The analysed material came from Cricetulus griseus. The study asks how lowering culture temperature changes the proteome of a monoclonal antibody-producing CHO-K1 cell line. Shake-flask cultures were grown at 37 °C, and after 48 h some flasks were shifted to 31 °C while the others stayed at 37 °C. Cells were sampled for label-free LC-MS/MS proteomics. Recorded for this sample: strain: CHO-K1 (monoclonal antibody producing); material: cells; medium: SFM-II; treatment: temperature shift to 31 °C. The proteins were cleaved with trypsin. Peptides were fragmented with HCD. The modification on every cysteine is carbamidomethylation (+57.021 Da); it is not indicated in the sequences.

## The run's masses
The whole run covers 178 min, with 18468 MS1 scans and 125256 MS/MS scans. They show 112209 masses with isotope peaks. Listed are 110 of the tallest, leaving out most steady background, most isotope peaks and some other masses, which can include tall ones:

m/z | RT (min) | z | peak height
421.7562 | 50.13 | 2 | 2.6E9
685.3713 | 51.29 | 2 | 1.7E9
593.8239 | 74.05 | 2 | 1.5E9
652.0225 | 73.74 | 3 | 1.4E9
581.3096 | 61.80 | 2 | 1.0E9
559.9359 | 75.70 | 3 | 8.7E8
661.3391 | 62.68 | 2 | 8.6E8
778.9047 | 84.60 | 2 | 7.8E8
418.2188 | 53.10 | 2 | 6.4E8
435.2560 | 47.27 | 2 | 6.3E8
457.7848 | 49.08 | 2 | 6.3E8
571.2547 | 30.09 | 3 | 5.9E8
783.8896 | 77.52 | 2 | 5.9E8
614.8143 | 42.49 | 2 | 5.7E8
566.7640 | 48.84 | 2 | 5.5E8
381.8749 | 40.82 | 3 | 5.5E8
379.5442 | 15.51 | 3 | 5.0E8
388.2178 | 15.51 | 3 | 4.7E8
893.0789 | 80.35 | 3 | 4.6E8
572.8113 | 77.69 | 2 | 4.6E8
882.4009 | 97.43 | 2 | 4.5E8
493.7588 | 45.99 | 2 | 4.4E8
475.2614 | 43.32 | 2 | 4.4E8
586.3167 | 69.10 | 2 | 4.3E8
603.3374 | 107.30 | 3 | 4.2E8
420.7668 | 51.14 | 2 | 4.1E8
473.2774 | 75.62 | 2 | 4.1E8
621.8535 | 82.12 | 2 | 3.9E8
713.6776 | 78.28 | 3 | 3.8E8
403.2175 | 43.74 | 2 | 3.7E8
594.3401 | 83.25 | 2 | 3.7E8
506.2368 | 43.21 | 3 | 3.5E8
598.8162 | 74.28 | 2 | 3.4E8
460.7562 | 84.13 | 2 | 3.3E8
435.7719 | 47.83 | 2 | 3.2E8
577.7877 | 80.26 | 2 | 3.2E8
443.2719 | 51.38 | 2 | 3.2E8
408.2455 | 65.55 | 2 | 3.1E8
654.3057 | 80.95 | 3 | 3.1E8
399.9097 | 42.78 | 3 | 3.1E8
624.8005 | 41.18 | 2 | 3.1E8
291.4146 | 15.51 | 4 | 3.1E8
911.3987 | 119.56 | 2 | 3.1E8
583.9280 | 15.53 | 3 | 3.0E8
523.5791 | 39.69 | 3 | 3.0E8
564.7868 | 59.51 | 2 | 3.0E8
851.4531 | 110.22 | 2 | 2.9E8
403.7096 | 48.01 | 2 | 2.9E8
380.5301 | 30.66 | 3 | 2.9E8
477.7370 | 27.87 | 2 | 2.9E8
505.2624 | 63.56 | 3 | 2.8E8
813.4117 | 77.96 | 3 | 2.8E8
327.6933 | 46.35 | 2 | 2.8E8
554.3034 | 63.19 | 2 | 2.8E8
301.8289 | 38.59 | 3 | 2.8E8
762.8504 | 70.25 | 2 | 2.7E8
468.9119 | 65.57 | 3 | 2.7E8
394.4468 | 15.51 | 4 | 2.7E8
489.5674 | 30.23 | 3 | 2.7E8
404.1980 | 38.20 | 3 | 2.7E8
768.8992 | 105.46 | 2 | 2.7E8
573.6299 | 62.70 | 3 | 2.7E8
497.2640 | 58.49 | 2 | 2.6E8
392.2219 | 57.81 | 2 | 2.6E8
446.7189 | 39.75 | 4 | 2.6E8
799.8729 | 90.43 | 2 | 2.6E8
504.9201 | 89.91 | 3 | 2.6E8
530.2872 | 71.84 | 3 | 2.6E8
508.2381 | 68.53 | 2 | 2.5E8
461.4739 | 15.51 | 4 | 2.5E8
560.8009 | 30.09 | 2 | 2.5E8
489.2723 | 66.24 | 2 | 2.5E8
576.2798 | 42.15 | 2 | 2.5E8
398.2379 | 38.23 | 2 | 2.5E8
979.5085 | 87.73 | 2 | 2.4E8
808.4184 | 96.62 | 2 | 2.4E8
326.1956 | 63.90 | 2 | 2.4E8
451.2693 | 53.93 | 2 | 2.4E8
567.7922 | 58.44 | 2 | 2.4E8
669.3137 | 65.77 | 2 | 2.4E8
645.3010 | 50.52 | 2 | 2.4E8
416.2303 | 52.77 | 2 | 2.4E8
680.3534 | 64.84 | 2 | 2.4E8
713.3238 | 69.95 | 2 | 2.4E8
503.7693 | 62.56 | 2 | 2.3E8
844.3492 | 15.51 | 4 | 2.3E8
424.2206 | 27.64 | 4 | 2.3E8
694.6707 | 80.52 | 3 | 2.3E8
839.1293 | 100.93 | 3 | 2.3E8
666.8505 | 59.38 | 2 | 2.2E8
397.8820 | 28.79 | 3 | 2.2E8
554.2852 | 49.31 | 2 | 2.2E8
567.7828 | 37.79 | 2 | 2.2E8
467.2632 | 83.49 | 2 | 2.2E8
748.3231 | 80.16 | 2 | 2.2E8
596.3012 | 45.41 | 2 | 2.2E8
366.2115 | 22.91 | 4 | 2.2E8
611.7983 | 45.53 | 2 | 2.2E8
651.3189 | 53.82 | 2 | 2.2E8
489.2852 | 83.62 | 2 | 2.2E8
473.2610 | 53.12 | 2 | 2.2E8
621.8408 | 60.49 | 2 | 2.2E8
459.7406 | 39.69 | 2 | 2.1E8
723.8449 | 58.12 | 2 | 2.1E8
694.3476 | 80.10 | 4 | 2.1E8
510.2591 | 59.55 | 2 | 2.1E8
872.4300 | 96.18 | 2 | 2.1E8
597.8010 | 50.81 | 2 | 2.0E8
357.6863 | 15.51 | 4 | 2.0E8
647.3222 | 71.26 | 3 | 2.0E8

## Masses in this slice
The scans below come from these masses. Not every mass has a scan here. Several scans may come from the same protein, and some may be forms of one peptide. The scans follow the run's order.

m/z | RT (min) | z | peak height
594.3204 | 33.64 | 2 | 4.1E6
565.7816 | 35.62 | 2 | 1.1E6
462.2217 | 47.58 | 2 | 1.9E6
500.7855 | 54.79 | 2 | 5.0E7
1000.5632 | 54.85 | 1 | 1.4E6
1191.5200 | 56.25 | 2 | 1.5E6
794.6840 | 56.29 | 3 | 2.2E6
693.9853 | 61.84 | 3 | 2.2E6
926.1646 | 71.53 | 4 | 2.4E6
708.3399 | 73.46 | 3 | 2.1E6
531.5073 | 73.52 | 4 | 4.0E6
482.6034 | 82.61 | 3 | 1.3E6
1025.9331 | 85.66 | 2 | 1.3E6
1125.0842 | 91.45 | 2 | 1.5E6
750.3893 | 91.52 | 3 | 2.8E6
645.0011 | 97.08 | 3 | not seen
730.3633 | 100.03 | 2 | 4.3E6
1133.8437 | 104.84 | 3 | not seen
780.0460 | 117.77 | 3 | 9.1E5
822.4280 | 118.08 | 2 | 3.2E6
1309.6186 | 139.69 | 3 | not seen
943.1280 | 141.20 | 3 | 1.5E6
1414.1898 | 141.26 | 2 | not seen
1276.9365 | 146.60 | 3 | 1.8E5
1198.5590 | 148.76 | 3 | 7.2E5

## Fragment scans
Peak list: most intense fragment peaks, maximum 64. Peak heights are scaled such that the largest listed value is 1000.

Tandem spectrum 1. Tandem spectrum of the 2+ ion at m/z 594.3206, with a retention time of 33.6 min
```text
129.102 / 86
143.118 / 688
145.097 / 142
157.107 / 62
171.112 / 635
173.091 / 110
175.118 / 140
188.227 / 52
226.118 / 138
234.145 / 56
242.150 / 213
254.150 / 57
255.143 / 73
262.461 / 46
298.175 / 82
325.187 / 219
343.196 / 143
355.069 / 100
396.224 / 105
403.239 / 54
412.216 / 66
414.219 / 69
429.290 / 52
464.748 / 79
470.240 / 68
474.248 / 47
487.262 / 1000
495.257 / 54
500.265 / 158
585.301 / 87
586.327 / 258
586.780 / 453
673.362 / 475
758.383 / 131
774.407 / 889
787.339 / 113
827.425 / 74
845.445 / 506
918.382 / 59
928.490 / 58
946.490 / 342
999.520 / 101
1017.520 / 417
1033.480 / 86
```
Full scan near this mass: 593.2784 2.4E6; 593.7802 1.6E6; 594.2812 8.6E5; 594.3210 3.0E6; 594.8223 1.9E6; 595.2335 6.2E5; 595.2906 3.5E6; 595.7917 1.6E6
Fragment assignments: a2 at 143.118 | internal-AT-28 at 145.097 | y1-18 at 157.107 | b2 at 171.112 | internal-AT at 173.091 | y1 at 175.118 | b3 at 242.150 | b4-18 at 325.187 | b4 at 343.196 | b5-18 at 396.224 | internal-VPSQ at 412.216 | y8-18^2 at 414.219 | y9-18^2 at 464.748 | y4-17 at 470.240 | y4 at 487.262 | y10-18^2 at 500.265 | y5 at 586.327 | y6 at 673.362 | y7 at 774.407 | y8-18 at 827.425 | y8 at 845.445 | y9-18 at 928.490 | y9 at 946.490 | y10-18 at 999.520 | y10 at 1017.520
Peptide matches:
1) AVATATSVPSQR: 99%

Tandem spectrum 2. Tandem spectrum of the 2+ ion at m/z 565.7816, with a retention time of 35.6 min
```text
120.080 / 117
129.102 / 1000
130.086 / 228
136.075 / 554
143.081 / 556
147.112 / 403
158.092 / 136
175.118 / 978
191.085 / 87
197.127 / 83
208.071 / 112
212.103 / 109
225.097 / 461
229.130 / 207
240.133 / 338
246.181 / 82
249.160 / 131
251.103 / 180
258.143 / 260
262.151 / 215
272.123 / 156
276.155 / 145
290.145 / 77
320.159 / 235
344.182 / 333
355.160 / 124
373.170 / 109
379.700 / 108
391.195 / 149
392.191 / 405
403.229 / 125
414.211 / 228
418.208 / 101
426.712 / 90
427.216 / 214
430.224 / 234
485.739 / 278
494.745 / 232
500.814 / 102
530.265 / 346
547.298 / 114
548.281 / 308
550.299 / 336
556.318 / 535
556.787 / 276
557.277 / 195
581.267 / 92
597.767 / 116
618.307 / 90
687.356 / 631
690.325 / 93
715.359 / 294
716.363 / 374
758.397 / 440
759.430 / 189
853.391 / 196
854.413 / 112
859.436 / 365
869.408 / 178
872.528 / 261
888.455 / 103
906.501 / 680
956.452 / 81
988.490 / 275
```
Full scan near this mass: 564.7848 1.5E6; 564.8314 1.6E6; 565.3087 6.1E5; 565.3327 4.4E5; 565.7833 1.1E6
Fragment assignments: immonium F at 120.080 | b2 at 143.081 | y1-17 at 158.092 | y1 at 175.118 | b3 at 272.123 | y2 at 290.145 | y5^2 at 344.182 | b4-18 at 355.160 | b4 at 373.170 | y6^2 at 379.700 | y3 at 403.229 | y7^2 at 430.224 | y8-18^2 at 485.739 | y8^2 at 494.745 | y9^2 at 530.265 | y4 at 550.299 | b6 at 581.267 | y5 at 687.356 | y6 at 758.397 | y7 at 859.436 | b9 at 956.452 | y8 at 988.490
Peptide matches:
1) AAETAHFIDR: 99%

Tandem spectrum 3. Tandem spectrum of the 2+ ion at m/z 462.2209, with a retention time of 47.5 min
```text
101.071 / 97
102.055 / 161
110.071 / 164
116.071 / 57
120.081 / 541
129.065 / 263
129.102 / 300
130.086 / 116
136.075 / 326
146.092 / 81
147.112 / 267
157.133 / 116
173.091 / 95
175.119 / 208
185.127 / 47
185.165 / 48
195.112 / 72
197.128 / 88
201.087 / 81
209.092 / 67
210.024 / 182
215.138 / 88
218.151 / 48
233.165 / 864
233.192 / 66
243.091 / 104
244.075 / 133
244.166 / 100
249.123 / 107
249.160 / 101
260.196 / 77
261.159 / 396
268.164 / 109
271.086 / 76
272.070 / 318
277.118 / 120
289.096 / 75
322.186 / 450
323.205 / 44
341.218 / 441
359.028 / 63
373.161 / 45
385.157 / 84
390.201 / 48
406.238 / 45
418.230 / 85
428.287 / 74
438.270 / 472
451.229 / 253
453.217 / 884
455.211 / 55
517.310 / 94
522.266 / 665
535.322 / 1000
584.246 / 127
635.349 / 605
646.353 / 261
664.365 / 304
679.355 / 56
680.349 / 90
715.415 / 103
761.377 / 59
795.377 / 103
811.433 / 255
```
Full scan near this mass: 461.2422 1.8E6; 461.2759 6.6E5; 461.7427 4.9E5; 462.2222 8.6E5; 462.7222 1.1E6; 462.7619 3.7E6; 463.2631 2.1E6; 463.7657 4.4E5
Fragment assignments: a1 at 101.071 | immonium E at 102.055 | immonium F at 120.081 | y1 at 175.119 | b2-18 at 271.086 | b2-17 at 272.070 | b2 at 289.096 | y2 at 322.186 | b3-17 at 385.157 | y3 at 451.229 | precursor-18^2 at 453.217 | b4-18 at 455.211 | y4 at 522.266 | b5-18 at 584.246 | y5 at 635.349 | y6 at 795.377
Peptide matches:
1) QCLAEFR: 99%
Likely interfering peptide: IFEPPPPK (2+), giving y1 at 147.112 | y2 at 244.166 | b2 at 261.159 | y3 at 341.218 | b3 at 390.201 | y4 at 438.270 | y5 at 535.322 | y6 at 664.365 | y7 at 811.433

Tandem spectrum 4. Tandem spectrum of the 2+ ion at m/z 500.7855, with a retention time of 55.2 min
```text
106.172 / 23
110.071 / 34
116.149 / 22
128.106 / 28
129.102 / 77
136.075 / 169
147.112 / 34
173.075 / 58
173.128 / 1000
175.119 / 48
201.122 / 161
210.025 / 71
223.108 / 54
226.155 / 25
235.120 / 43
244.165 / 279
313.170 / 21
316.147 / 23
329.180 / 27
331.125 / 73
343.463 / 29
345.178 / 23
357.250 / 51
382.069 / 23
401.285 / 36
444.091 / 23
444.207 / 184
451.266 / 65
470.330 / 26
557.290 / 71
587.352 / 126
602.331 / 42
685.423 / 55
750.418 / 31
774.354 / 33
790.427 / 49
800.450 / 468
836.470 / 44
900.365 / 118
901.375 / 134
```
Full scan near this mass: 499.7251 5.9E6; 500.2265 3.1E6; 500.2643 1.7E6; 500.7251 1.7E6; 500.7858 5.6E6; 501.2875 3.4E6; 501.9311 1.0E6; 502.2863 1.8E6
Fragment assignments: y1-18 at 129.102 | y1 at 147.112 | a2 at 173.128 | b2 at 201.122 | y2-18 at 226.155 | y2 at 244.165 | b3 at 316.147 | internal-SQL at 329.180 | internal-DSQ at 331.125 | y3 at 357.250 | internal-DSQL at 444.207 | y4 at 470.330 | y6 at 685.423 | y7 at 800.450
Peptide matches:
1) TVDSQLLPK: 99%

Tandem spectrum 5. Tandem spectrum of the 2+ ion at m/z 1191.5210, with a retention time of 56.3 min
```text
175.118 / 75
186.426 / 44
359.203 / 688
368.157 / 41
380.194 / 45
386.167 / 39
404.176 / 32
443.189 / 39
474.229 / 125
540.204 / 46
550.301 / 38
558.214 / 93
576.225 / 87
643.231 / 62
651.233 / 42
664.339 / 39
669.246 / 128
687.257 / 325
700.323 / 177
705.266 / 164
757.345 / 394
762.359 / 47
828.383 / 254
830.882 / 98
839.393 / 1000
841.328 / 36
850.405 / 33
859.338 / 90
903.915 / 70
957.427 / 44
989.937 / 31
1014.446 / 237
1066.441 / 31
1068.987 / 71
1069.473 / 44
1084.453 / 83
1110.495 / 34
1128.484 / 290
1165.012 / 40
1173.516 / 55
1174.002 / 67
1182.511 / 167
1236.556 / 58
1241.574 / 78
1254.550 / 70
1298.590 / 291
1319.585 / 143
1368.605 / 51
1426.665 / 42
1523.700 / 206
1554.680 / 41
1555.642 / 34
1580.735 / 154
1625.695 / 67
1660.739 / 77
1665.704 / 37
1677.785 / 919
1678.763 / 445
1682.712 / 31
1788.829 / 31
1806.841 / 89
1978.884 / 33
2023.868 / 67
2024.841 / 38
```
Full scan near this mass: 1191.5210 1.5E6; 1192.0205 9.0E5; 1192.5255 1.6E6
Fragment assignments: y1 at 175.118 | y3 at 359.203 | internal-PGPQ at 380.194 | b5-18 at 386.167 | b5 at 404.176 | b6-18 at 443.189 | y4 at 474.229 | internal-PGPQGL at 550.301 | b7-18 at 558.214 | b7 at 576.225 | b8-18 at 687.257 | y6 at 700.323 | b8 at 705.266 | y7 at 757.345 | y15^2 at 762.359 | y8 at 828.383 | y17-17^2 at 830.882 | y17^2 at 839.393 | b10-18 at 841.328 | b10 at 859.338 | y18^2 at 903.915 | y9 at 957.427 | y20^2 at 989.937 | y10 at 1014.446 | b12-18 at 1066.441 | y22^2 at 1068.987 | b12 at 1084.453 | y11-18 at 1110.495 | y11 at 1128.484 | precursor-18^2 at 1182.511 | b14-18 at 1236.556 | y12 at 1241.574 | b14 at 1254.550 | y13 at 1298.590 | b15 at 1368.605 | y14 at 1426.665 | y15 at 1523.700 | b17 at 1554.680 | y16 at 1580.735 | b18 at 1625.695 | y17-17 at 1660.739 | b19-17 at 1665.704 | y17 at 1677.785 | b19 at 1682.712 | y18-18 at 1788.829 | y18 at 1806.841 | y20 at 1978.884 | b22 at 2023.868
Peptide matches:
1) SGTGTGDEPGPQGLNGEAGPEDPSR: 99%

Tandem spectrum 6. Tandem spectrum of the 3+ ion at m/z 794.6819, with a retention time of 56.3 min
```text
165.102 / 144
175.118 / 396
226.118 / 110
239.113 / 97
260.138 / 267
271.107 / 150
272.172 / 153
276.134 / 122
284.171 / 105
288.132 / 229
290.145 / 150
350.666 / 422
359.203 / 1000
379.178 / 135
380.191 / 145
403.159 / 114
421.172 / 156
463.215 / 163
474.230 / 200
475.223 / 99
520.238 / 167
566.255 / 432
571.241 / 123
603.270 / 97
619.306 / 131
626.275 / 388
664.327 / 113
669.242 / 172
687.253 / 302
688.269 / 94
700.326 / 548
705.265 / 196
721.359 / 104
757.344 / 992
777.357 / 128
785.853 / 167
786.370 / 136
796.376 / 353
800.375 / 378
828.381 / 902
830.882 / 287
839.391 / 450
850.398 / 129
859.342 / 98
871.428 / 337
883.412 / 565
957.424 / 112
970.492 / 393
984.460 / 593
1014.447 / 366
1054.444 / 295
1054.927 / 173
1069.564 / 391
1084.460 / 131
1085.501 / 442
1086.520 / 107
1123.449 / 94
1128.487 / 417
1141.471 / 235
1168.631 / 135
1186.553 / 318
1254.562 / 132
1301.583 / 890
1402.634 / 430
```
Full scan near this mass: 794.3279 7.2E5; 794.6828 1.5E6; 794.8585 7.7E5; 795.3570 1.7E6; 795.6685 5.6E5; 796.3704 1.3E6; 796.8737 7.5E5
The same neutral mass as scan 5, in a different charge state and at about the same time. Recurring here: scan 5's y4, y6, y7, y8, y9, y10, y11 and y17^2.
Fragment assignments: y1 at 175.118 | internal-PQ at 226.118 | y6^2 at 350.666 | y3 at 359.203 | y7^2 at 379.178 | internal-PGPQ at 380.191 | y4 at 474.230 | y5 at 603.270 | b8-18 at 687.253 | y6 at 700.326 | b8 at 705.265 | y7 at 757.344 | y8 at 828.381 | y17-17^2 at 830.882 | y17^2 at 839.391 | b10 at 859.342 | y9 at 957.424 | y10 at 1014.447 | b12 at 1084.460 | y11 at 1128.487 | b13 at 1141.471 | b14 at 1254.562
Peptide matches:
1) SGTGTGDEPGPQGLNGEAGPEDPSR: 99%

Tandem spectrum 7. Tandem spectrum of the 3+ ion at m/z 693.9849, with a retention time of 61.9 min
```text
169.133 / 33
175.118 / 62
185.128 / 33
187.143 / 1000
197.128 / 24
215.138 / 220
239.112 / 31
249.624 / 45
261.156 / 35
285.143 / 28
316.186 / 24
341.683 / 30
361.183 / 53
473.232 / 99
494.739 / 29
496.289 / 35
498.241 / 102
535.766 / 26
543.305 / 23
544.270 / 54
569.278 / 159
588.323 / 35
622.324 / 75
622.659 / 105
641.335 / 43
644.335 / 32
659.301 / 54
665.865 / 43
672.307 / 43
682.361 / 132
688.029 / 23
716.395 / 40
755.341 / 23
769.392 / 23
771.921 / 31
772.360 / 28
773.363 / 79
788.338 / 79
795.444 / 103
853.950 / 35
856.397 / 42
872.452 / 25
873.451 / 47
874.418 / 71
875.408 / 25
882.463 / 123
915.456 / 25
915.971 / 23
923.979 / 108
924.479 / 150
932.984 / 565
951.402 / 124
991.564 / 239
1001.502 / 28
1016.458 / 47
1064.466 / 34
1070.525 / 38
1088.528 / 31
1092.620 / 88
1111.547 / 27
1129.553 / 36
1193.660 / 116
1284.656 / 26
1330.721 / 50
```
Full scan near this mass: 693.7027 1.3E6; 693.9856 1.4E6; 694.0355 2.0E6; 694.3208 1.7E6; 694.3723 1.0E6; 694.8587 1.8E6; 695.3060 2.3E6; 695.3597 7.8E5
Fragment assignments: y2 at 261.156 | y4 at 473.232 | y5 at 544.270 | y6 at 659.301 | b8 at 772.360 | y7 at 788.338 | y8 at 951.402 | b10 at 1016.458 | b11-18 at 1111.547 | b11 at 1129.553
Peptide matches:
1) EKEAAGEGPFLYEDAPDNK: 90%

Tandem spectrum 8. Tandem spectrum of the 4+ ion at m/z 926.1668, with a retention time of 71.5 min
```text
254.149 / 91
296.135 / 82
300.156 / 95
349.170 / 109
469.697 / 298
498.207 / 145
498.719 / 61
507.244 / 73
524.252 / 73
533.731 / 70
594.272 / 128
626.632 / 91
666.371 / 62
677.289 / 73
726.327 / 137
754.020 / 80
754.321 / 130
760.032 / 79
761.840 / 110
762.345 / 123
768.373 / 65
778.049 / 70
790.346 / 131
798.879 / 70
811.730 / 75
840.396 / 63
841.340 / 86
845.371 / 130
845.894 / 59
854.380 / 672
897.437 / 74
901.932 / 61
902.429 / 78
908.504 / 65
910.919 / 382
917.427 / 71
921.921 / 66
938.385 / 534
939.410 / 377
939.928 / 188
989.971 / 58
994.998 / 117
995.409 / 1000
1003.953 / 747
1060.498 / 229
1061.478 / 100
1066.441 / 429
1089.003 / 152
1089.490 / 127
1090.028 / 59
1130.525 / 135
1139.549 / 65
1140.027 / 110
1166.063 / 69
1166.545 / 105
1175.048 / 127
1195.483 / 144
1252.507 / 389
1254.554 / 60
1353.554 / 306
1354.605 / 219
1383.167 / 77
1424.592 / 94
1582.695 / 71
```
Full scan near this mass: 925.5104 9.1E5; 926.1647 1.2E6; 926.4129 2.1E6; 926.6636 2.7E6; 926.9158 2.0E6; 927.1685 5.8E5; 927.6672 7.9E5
Fragment assignments: b3 at 296.135 | internal-IGE at 300.156 | y3 at 349.170 | y9^2 at 469.697 | y10^2 at 498.207 | y5 at 507.244 | b5 at 524.252 | y11^2 at 533.731 | y6 at 594.272 | b19^3 at 626.632 | y14^2 at 677.289 | b14^2 at 726.327 | y16-18^2 at 754.321 | b23^3 at 760.032 | b15^2 at 761.840 | b15^2+i at 762.345 | b16^2 at 790.346 | y8 at 841.340 | b17-18^2 at 845.371 | b17^2 at 854.380 | b18-18^2 at 901.932 | b18-18^2+i at 902.429 | b18^2 at 910.919 | precursor-17^4 at 921.921 | y9 at 938.385 | y10 at 995.409 | b20^2 at 1003.953 | b21^2 at 1060.498 | y11 at 1066.441 | b22^2 at 1089.003 | b23-18^2 at 1130.525 | b23^2 at 1139.549 | b24-18^2 at 1166.063 | b24-17^2 at 1166.545 | b24^2 at 1175.048 | y12 at 1195.483 | y13 at 1252.507 | y14 at 1353.554 | y15 at 1424.592
Peptide matches:
1) GHTDLSSSLEHGTEAGQIGELGTATGEAGPSCSSASDK: 99%

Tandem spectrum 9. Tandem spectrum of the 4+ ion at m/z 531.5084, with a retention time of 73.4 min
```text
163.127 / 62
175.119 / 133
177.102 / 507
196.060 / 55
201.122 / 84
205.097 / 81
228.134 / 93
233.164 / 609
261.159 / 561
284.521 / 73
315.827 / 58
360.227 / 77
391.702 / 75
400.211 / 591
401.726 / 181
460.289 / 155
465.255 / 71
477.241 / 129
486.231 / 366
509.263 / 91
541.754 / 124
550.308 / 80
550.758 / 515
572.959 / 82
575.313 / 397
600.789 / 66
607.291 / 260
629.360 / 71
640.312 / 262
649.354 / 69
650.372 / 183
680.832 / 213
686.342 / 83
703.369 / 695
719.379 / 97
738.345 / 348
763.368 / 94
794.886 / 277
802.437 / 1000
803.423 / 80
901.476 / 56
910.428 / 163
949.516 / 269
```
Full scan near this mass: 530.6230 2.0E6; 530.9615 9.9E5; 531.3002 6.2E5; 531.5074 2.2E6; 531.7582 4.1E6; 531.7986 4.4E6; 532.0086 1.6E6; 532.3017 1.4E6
Fragment assignments: y1 at 175.119 | a2 at 177.102 | b2 at 205.097 | internal-FL-28 at 233.164 | internal-FL at 261.159 | y6-17^2 at 391.702 | y6^2 at 400.211 | y8^2 at 486.231 | y9-18^2 at 541.754 | y9^2 at 550.758 | y14^3 at 572.959 | y16^3 at 640.312 | y11^2 at 680.832 | y12^2 at 738.345 | b7 at 763.368 | y13^2 at 794.886 | b8 at 910.428
Peptide matches:
1) GFSDKLDFLEGDQRPNER: 99%

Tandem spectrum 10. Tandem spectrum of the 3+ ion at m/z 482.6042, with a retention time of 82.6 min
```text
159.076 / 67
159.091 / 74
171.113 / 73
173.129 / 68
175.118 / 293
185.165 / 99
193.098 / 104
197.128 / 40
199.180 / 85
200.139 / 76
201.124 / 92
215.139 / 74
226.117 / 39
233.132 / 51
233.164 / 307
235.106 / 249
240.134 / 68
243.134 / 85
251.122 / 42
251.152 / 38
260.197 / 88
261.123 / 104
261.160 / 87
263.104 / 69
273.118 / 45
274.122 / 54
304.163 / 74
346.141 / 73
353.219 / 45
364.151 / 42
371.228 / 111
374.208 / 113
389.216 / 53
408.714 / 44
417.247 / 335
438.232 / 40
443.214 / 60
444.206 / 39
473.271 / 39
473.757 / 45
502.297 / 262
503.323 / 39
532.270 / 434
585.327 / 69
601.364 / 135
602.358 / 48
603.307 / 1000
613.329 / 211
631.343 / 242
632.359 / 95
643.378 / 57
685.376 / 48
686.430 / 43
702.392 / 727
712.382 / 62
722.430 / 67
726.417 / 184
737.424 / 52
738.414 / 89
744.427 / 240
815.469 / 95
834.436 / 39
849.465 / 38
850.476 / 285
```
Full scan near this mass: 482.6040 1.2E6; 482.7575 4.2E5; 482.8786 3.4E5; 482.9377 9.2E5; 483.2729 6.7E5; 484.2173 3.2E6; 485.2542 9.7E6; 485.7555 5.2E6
Fragment assignments: internal-VA at 171.113 | y1 at 175.118 | internal-LE-28 at 215.139 | b2-18 at 240.134 | internal-LE at 243.134 | internal-PY at 261.123 | y2 at 304.163 | b3-18 at 353.219 | b3 at 371.228 | internal-LPY at 374.208 | y3 at 417.247 | internal-PYLV at 473.271 | y4 at 532.270 | y5 at 603.307 | b5-18 at 613.329 | b5 at 631.343 | b6-18 at 726.417 | b6 at 744.427 | y7 at 815.469
Peptide matches:
1) EKLPYLVADLER: 99%

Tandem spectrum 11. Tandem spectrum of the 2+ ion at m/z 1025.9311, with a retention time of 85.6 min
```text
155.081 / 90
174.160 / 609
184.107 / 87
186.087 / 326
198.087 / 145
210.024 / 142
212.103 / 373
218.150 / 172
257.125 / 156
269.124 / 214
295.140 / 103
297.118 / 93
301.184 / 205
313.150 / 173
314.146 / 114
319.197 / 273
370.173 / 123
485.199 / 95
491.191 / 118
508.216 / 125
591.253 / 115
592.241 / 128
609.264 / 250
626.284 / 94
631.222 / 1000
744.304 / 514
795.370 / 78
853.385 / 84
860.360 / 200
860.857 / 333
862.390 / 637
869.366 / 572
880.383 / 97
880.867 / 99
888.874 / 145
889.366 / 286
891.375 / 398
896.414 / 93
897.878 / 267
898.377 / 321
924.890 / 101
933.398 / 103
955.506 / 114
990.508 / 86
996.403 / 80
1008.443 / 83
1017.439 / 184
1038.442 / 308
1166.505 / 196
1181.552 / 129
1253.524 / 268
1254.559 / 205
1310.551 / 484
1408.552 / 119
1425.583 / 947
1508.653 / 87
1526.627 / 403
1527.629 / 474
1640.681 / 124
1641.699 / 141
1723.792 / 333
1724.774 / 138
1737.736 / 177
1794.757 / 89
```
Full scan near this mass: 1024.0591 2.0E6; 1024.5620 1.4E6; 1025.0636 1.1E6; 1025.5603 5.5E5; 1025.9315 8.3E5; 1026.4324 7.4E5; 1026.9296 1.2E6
Fragment assignments: no assignments
Peptide matches: not identified

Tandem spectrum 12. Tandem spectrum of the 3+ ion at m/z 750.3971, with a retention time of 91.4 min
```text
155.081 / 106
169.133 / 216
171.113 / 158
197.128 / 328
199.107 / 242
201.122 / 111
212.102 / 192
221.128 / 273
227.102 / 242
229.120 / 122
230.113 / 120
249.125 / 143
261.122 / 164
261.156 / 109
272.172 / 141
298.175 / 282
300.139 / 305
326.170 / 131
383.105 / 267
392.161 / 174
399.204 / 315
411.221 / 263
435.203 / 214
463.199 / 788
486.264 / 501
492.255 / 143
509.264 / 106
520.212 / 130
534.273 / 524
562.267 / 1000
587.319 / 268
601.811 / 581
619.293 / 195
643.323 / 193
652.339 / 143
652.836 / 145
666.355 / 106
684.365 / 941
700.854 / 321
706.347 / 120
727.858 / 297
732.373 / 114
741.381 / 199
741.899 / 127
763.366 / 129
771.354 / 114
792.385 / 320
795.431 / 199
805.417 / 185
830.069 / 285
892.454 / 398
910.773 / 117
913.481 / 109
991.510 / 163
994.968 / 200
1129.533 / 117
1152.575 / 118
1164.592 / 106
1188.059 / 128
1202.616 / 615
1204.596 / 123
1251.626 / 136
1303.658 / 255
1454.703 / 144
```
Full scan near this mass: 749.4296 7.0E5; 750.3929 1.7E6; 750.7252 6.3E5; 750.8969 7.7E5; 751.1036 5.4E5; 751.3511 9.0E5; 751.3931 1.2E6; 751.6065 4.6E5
Fragment assignments: a2 at 201.122 | b2 at 229.120 | y2 at 261.156 | b4-18 at 411.221 | y4 at 486.264 | y5 at 587.319 | y6-18 at 666.355 | y6 at 684.365 | y13^2 at 727.858 | y8 at 913.481 | y10 at 1129.533 | y13 at 1454.703
Peptide matches:
1) LDVTLGPVPEVSETQPTPQNK: 90%

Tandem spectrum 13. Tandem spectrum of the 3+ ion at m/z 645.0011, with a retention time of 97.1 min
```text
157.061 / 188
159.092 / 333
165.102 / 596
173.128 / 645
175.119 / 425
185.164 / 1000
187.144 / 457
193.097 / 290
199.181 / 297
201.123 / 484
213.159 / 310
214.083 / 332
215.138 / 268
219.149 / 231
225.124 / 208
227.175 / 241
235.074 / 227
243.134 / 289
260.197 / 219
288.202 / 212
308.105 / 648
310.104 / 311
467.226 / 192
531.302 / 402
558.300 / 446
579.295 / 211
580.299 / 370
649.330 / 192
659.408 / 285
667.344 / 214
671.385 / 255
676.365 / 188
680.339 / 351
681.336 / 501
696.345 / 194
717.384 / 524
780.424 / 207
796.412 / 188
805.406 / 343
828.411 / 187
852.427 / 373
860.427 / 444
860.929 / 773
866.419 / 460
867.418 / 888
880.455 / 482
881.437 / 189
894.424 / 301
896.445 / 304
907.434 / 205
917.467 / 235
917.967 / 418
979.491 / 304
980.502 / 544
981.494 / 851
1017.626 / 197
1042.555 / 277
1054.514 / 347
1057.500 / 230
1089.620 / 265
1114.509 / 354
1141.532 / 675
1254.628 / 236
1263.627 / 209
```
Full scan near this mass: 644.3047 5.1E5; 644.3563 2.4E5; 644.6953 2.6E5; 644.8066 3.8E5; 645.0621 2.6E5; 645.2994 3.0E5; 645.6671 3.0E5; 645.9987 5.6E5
Fragment assignments: a2 at 185.164 | b2 at 213.159 | y2 at 260.197 | internal-ESIH at 467.226 | y11^2 at 696.345 | y13^2 at 796.412 | y6 at 828.411 | y14-17^2 at 852.427 | y14^2 at 860.929 | y15^2 at 917.467 | y15^2+i at 917.967 | y8 at 1054.514 | y9 at 1141.532 | y10 at 1254.628
Peptide matches:
1) VLESIHLSPEEYEFLK: 99%

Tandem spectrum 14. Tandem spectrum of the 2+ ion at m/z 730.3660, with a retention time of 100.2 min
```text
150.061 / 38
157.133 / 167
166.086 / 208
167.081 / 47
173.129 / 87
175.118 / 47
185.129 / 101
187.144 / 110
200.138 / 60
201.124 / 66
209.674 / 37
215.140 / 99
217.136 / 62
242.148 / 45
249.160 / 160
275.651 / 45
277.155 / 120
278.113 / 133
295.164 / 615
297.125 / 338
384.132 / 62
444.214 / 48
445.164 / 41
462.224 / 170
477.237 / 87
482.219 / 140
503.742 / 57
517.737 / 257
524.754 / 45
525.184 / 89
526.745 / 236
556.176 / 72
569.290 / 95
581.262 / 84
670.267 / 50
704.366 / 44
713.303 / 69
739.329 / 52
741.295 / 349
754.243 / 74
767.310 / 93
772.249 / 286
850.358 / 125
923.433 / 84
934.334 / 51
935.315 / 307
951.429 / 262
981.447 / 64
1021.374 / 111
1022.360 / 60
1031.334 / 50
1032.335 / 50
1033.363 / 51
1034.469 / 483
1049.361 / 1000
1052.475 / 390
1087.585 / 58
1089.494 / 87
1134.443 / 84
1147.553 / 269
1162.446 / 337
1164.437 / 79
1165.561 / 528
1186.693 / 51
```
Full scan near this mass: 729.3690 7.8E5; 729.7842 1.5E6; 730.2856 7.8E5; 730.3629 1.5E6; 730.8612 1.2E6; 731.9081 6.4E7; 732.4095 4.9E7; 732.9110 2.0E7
Fragment assignments: a2 at 157.133 | b2 at 185.129 | b3 at 242.148 | y2-18 at 277.155 | y2 at 295.164 | b5 at 444.214 | b10-18^2 at 517.737 | b10^2 at 526.745 | b6 at 581.262 | a7 at 713.303 | b7 at 741.295 | a9 at 923.433 | b9 at 951.429 | b10-18 at 1034.469 | b10 at 1052.475 | b11-18 at 1147.553 | b11 at 1165.561
Peptide matches:
1) ALGSDHCPITLYL: 99%

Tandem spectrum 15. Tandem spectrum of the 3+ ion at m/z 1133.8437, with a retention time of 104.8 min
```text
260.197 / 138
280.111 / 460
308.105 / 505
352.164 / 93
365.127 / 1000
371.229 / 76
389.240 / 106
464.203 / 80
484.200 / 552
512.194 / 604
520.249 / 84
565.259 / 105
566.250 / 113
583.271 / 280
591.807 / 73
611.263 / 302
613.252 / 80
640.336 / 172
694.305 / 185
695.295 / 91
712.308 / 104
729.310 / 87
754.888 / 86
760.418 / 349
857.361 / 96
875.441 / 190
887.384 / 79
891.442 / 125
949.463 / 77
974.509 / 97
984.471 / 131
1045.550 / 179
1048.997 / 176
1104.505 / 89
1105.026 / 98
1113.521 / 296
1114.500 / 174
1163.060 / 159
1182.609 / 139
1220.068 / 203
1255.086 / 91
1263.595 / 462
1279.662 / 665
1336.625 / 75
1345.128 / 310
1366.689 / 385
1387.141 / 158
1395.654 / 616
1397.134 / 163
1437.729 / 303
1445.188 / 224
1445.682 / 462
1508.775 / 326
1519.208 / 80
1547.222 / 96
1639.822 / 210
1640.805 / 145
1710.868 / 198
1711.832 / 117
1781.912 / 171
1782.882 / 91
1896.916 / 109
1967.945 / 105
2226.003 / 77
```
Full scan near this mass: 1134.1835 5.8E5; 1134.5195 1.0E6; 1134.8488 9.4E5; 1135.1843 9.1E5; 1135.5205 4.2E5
Fragment assignments: no assignments
Peptide matches: unassigned

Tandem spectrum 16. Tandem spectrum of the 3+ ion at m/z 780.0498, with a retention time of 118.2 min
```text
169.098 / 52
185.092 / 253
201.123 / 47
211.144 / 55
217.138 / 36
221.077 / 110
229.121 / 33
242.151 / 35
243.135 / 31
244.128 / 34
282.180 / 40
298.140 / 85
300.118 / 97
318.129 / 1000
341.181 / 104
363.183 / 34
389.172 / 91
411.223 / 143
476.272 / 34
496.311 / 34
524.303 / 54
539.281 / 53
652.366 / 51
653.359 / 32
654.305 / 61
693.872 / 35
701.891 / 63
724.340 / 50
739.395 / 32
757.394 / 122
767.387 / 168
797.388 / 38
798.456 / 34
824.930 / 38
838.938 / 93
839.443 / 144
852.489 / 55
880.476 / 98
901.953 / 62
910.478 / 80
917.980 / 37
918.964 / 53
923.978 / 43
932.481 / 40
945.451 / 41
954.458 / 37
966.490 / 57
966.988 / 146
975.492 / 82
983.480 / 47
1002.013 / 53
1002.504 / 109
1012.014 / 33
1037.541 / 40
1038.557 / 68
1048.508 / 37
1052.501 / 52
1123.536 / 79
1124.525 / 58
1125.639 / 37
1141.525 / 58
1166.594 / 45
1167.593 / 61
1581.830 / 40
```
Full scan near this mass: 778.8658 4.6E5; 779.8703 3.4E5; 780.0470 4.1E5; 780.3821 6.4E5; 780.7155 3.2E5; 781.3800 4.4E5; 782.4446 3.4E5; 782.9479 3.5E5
Fragment assignments: internal-PA at 169.098 | internal-PS at 185.092 | b2 at 211.144 | y2 at 221.077 | internal-LQ at 242.151 | internal-EL at 243.135 | b3 at 282.180 | internal-PAE at 298.140 | y3-18 at 300.118 | y3 at 318.129 | y4 at 389.172 | b4 at 411.223 | a5 at 496.311 | b5 at 524.303 | internal-PAELQ at 539.281 | b6 at 652.366 | internal-PAELQD at 654.305 | a7 at 739.395 | b14^2 at 757.394 | b7 at 767.387 | b15^2 at 838.938 | b15^2+i at 839.443 | b8 at 880.476 | b17-18^2 at 966.490 | b17-17^2 at 966.988 | b17^2 at 975.492 | b18-18^2 at 1002.013 | b18-17^2 at 1002.504
Peptide matches:
1) LPAELQDLPGLTHQYWSAPSD: 99%

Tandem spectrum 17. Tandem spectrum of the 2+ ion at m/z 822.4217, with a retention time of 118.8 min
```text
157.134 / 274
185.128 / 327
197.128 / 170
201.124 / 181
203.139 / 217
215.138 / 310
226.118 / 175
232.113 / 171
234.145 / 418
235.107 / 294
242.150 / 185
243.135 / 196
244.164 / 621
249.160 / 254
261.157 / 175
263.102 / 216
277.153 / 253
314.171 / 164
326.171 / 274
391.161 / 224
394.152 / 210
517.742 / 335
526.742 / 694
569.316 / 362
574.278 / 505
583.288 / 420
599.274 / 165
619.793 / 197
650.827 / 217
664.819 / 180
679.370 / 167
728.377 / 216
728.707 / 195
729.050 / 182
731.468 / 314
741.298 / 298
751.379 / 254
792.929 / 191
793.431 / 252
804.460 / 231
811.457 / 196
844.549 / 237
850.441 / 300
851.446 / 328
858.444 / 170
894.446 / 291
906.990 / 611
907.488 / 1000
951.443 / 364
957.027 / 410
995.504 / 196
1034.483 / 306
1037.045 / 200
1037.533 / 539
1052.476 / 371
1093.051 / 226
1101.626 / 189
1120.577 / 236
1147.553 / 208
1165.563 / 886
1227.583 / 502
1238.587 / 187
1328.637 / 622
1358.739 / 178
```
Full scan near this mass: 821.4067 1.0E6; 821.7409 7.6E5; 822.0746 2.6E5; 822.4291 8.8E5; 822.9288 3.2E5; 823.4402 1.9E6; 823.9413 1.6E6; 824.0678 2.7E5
Relative to scan 14, the neutral mass is about 184.11 Da heavier. Shared peaks include that scan's b2, b3, b7, b9, b10, b10^2 and b11.
Fragment assignments: a2 at 157.134 | b2 at 185.128 | y2 at 203.139 | b3 at 242.150 | b10-18^2 at 517.742 | b10^2 at 526.742 | b11-18^2 at 574.278 | b11^2 at 583.288 | b12^2 at 664.819 | b7 at 741.298 | b9 at 951.443 | b10-18 at 1034.483 | b10 at 1052.476 | b11-18 at 1147.553 | b11 at 1165.563 | b12 at 1328.637
Peptide matches:
1) ALGSDHCPITLYLAL: 99%

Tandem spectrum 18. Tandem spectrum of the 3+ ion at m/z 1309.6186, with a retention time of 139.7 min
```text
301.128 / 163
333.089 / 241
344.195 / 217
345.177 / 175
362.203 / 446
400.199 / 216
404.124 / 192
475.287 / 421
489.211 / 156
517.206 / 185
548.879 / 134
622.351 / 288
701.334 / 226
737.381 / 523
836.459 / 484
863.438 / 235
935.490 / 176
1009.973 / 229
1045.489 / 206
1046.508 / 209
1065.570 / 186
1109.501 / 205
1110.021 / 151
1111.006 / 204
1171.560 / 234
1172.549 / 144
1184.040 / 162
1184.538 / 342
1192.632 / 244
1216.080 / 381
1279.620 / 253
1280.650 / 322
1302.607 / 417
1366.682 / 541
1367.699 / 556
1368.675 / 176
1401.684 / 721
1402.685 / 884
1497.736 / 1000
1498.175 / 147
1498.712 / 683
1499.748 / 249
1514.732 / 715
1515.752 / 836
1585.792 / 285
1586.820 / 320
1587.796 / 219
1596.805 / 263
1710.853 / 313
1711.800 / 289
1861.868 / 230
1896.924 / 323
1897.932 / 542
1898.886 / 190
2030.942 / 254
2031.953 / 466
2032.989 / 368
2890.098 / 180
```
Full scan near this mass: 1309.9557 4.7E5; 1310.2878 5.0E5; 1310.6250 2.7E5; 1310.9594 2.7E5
Fragment assignments: internal-WN at 301.128 | internal-CDG at 333.089 | y3-18 at 344.195 | y3-17 at 345.177 | y3 at 362.203 | internal-WNV at 400.199 | internal-ACDG at 404.124 | y4 at 475.287 | y5 at 622.351 | b12^2 at 701.334 | y6 at 737.381 | y7 at 836.459 | b10 at 1171.560 | y10 at 1192.632 | b11 at 1302.607 | y12 at 1366.682 | b12 at 1401.684 | b12+i at 1402.685 | y13 at 1497.736 | b13 at 1514.732 | b14 at 1585.792 | y14 at 1596.805 | y15 at 1710.853 | y16 at 1896.924 | y16+i at 1897.932 | b18 at 2030.942 | b18+i at 2031.953
Peptide matches:
1) VLTLTDDHEFMVIACDGIWNVMSSQEVVDFIQSK: 90%

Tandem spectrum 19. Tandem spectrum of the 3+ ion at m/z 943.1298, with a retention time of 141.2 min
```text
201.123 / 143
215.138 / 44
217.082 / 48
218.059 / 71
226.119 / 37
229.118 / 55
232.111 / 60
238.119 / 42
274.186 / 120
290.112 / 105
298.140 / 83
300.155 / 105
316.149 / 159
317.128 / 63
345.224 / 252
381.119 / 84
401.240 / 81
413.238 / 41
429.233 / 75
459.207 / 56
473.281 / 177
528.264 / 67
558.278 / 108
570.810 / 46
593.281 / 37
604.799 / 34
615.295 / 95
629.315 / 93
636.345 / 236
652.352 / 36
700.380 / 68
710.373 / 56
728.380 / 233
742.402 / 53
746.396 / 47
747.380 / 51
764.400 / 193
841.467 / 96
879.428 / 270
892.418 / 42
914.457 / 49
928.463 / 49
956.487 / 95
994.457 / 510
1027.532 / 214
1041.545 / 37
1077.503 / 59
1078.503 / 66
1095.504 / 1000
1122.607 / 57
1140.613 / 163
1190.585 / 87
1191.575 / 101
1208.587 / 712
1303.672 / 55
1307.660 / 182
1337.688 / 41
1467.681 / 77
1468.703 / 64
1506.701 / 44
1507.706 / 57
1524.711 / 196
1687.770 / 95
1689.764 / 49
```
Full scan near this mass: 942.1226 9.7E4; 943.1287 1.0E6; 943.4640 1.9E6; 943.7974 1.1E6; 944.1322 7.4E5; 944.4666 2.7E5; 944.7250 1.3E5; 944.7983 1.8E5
Fragment assignments: b2 at 201.123 | internal-LT at 215.138 | internal-TD at 217.082 | internal-GC at 218.059 | internal-DI at 229.118 | y2 at 274.186 | b3-18 at 298.140 | internal-IEG at 300.155 | b3 at 316.149 | internal-GCV at 317.128 | y3 at 345.224 | internal-YGC at 381.119 | a4 at 401.240 | internal-IEGL at 413.238 | b4 at 429.233 | internal-TDIE at 459.207 | y4 at 473.281 | b5 at 558.278 | y10^2 at 604.799 | b6 at 615.295 | y5 at 636.345 | b7-18 at 710.373 | b7 at 728.380 | y6-17 at 747.380 | y6 at 764.400 | b8 at 841.467 | y7 at 879.428 | y15-17^2 at 892.418 | b9 at 956.487 | y8 at 994.457 | b10 at 1027.532 | y9-18 at 1077.503 | y9-18+i at 1078.503 | y9 at 1095.504 | b11-18 at 1122.607 | b11 at 1140.613 | y10-18 at 1190.585 | y10 at 1208.587 | b12 at 1303.672 | y11 at 1307.660 | y12 at 1467.681 | y13-18 at 1506.701 | y13-18+i at 1507.706 | y13 at 1524.711 | y14 at 1687.770
Peptide matches:
1) VTDIEGLLDALYGCVLTDDQYQAVR: 99%

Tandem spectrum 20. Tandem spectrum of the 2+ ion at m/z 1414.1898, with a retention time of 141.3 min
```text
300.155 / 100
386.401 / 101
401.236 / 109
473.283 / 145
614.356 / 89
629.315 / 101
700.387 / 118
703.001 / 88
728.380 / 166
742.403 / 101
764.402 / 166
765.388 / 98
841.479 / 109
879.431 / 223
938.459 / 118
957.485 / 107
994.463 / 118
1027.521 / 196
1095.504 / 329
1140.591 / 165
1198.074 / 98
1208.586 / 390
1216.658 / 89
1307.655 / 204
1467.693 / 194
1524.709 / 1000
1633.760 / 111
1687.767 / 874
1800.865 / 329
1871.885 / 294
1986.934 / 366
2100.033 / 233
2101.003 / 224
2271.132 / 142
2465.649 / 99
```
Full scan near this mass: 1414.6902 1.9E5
Same neutral mass as scan 19, in a different charge state and at about the same time. The peaks in common include scan 19's y7, y8, y9, y10, y11, y12, y13 and y14.
Fragment assignments: internal-IEG at 300.155 | y4 at 473.283 | a7 at 700.387 | b7 at 728.380 | y6 at 764.402 | b8 at 841.479 | y7 at 879.431 | y8 at 994.463 | b10 at 1027.521 | y9 at 1095.504 | y10 at 1208.586 | y11 at 1307.655 | y12 at 1467.693 | y13 at 1524.709 | y14 at 1687.767 | y15 at 1800.865 | y16 at 1871.885 | y17 at 1986.934 | y18 at 2100.033
Peptide matches:
1) VTDIEGLLDALYGCVLTDDQYQAVR: 99%

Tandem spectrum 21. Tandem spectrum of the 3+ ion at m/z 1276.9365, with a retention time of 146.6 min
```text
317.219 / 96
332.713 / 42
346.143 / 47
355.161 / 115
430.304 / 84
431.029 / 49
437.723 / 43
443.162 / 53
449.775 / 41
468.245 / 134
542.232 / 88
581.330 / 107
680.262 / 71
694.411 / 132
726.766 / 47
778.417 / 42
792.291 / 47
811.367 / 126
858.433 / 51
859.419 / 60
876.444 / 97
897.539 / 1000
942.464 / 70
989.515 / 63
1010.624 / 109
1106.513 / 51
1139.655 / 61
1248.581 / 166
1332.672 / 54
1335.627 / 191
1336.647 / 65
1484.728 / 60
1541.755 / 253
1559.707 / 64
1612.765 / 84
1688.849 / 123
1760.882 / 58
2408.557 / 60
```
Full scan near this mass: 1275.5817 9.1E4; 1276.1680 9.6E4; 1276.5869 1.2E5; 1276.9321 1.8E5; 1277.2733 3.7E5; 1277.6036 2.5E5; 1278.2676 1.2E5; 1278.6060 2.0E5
Fragment assignments: y3 at 317.219 | internal-PQE at 355.161 | y4 at 430.304 | internal-EIPQ at 468.245 | internal-PQELL at 581.330 | internal-PQELLL at 694.411 | b8-18 at 858.433 | b8-17 at 859.419 | b8 at 876.444 | y8 at 897.539 | b9 at 989.515 | y9 at 1010.624 | y10 at 1139.655 | y13 at 1484.728 | y14 at 1541.755 | y15 at 1688.849
Peptide matches:
1) FTASIENILDNLEDMDFTAFGDDDEIPQELLLGK: 90%

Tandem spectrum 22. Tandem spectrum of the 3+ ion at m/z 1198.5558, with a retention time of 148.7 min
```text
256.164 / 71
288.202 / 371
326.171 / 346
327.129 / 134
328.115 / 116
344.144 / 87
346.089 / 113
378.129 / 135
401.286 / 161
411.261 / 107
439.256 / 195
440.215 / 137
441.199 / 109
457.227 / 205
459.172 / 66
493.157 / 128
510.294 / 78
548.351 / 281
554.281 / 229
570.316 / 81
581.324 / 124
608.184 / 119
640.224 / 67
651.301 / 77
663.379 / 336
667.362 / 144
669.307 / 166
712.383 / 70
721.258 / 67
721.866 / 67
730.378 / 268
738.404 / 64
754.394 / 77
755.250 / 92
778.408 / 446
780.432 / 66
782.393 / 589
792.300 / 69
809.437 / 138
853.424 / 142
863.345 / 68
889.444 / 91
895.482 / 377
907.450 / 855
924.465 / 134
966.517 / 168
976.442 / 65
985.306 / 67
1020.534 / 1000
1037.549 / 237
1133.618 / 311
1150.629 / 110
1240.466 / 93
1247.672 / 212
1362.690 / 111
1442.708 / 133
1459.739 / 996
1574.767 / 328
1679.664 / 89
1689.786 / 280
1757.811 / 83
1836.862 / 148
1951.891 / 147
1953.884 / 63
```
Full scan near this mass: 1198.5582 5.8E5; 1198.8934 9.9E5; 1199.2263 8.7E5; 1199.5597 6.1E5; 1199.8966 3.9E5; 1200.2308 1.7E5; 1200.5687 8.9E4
Fragment assignments: internal-IAA at 256.164 | y2 at 288.202 | internal-LDP at 326.171 | internal-PDN at 327.129 | internal-DPD at 328.115 | internal-DLD at 344.144 | internal-DDD at 346.089 | internal-DDF at 378.129 | y3 at 401.286 | internal-PDII at 439.256 | internal-PDNL at 440.215 | internal-DLDP at 441.199 | b4 at 457.227 | internal-LDDD at 459.172 | internal-DDDF at 493.157 | internal-PDIIA at 510.294 | y4 at 548.351 | b5 at 554.281 | internal-PDIIAA at 581.324 | b6-18 at 651.301 | y5 at 663.379 | b6 at 669.307 | y12-17^2 at 721.866 | y12^2 at 730.378 | a7 at 754.394 | y6 at 778.408 | b7 at 782.393 | y7-18 at 889.444 | b8 at 895.482 | y7 at 907.450 | b9 at 966.517 | y16^2 at 976.442 | y8 at 1020.534 | b10 at 1037.549 | y9 at 1133.618 | b11 at 1150.629 | y10 at 1247.672 | y11 at 1362.690 | y12-17 at 1442.708 | y12 at 1459.739 | y13 at 1574.767 | y14 at 1689.786 | b16 at 1757.811 | y15 at 1836.862 | y16 at 1951.891
Peptide matches:
1) LDLDPDIIAALDDDFDFDDPDNLLEDDFILR: 99%

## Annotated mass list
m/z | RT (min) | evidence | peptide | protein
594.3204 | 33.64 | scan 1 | AVATATSVPSQR | Apoptosis-associated speck-like protein containing a CARD (A0A061IB78)
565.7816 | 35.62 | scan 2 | AAETAHFIDR | Apoptosis-associated speck-like protein containing a CARD (A0A061IB78)
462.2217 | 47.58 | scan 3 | QCLAEFR | Ebna1bp2
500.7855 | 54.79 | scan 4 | TVDSQLLPK | 60S ribosomal protein L6 (A0A3L7HPP8)
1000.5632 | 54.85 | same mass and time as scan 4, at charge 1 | TVDSQLLPK | 60S ribosomal protein L6 (A0A3L7HPP8)
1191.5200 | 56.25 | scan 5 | SGTGTGDEPGPQGLNGEAGPEDPSR | Ppm1g
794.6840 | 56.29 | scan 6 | SGTGTGDEPGPQGLNGEAGPEDPSR | Ppm1g
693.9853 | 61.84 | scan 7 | EKEAAGEGPFLYEDAPDNK | APE
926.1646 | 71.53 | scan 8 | GHTDLSSSLEHGTEAGQIGELGTATGEAGPSCSSASDK | Ppm1g
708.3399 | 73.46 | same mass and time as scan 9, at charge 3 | GFSDKLDFLEGDQRPNER | Ebna1bp2
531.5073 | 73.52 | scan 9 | GFSDKLDFLEGDQRPNER | Ebna1bp2
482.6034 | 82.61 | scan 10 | EKLPYLVADLER | Apoptosis-associated speck-like protein containing a CARD (A0A061IB78)
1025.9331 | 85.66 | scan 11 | unknown | -
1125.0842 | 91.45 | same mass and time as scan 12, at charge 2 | LDVTLGPVPEVSETQPTPQNK | Ebna1bp2
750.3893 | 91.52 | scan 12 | LDVTLGPVPEVSETQPTPQNK | Ebna1bp2
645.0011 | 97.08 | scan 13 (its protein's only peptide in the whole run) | VLESIHLSPEEYEFLK | Prorp (rests on one peptide)
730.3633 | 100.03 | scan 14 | ALGSDHCPITLYL | APE
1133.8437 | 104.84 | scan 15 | unknown | -
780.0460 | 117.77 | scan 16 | LPAELQDLPGLTHQYWSAPSD | APE
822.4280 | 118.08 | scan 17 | ALGSDHCPITLYLAL | APE
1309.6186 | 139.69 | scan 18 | VLTLTDDHEFMVIACDGIWNVMSSQEVVDFIQSK | Ppm1g
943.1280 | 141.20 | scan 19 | VTDIEGLLDALYGCVLTDDQYQAVR | Apoptosis-associated speck-like protein containing a CARD (A0A061IB78)
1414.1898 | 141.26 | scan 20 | VTDIEGLLDALYGCVLTDDQYQAVR | Apoptosis-associated speck-like protein containing a CARD (A0A061IB78)
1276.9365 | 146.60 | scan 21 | FTASIENILDNLEDMDFTAFGDDDEIPQELLLGK | Nipbl
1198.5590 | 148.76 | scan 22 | LDLDPDIIAALDDDFDFDDPDNLLEDDFILR | Ltv1

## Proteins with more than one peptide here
- Scans 1, 2, 10, 19 and 20: 4 peptides of Apoptosis-associated speck-like protein containing a CARD (LOC100757158, A0A061IB78). These scans cover residues 93-114, 123-147 and 180-191 of its 192 residues.
- Scans 3, 9 and 12: 3 peptides of EBNA1 binding protein 2 (Ebna1bp2, G3HFH8). These scans cover residues 55-61, 70-90 and 205-222 of its 306 residues.
- Scans 5, 6, 8 and 18: 3 peptides of Protein phosphatase 1G (Ppm1g, A0A8C2ME51). These scans cover residues 173-197, 210-247 and 431-464 of its 550 residues.
- Scans 7, 14, 16 and 17: 4 peptides of DNA repair nuclease/redox regulator APEX1 (APE, Q9Z2J2). These scans cover residues 33-51, 103-123 and 303-317 of its 317 residues.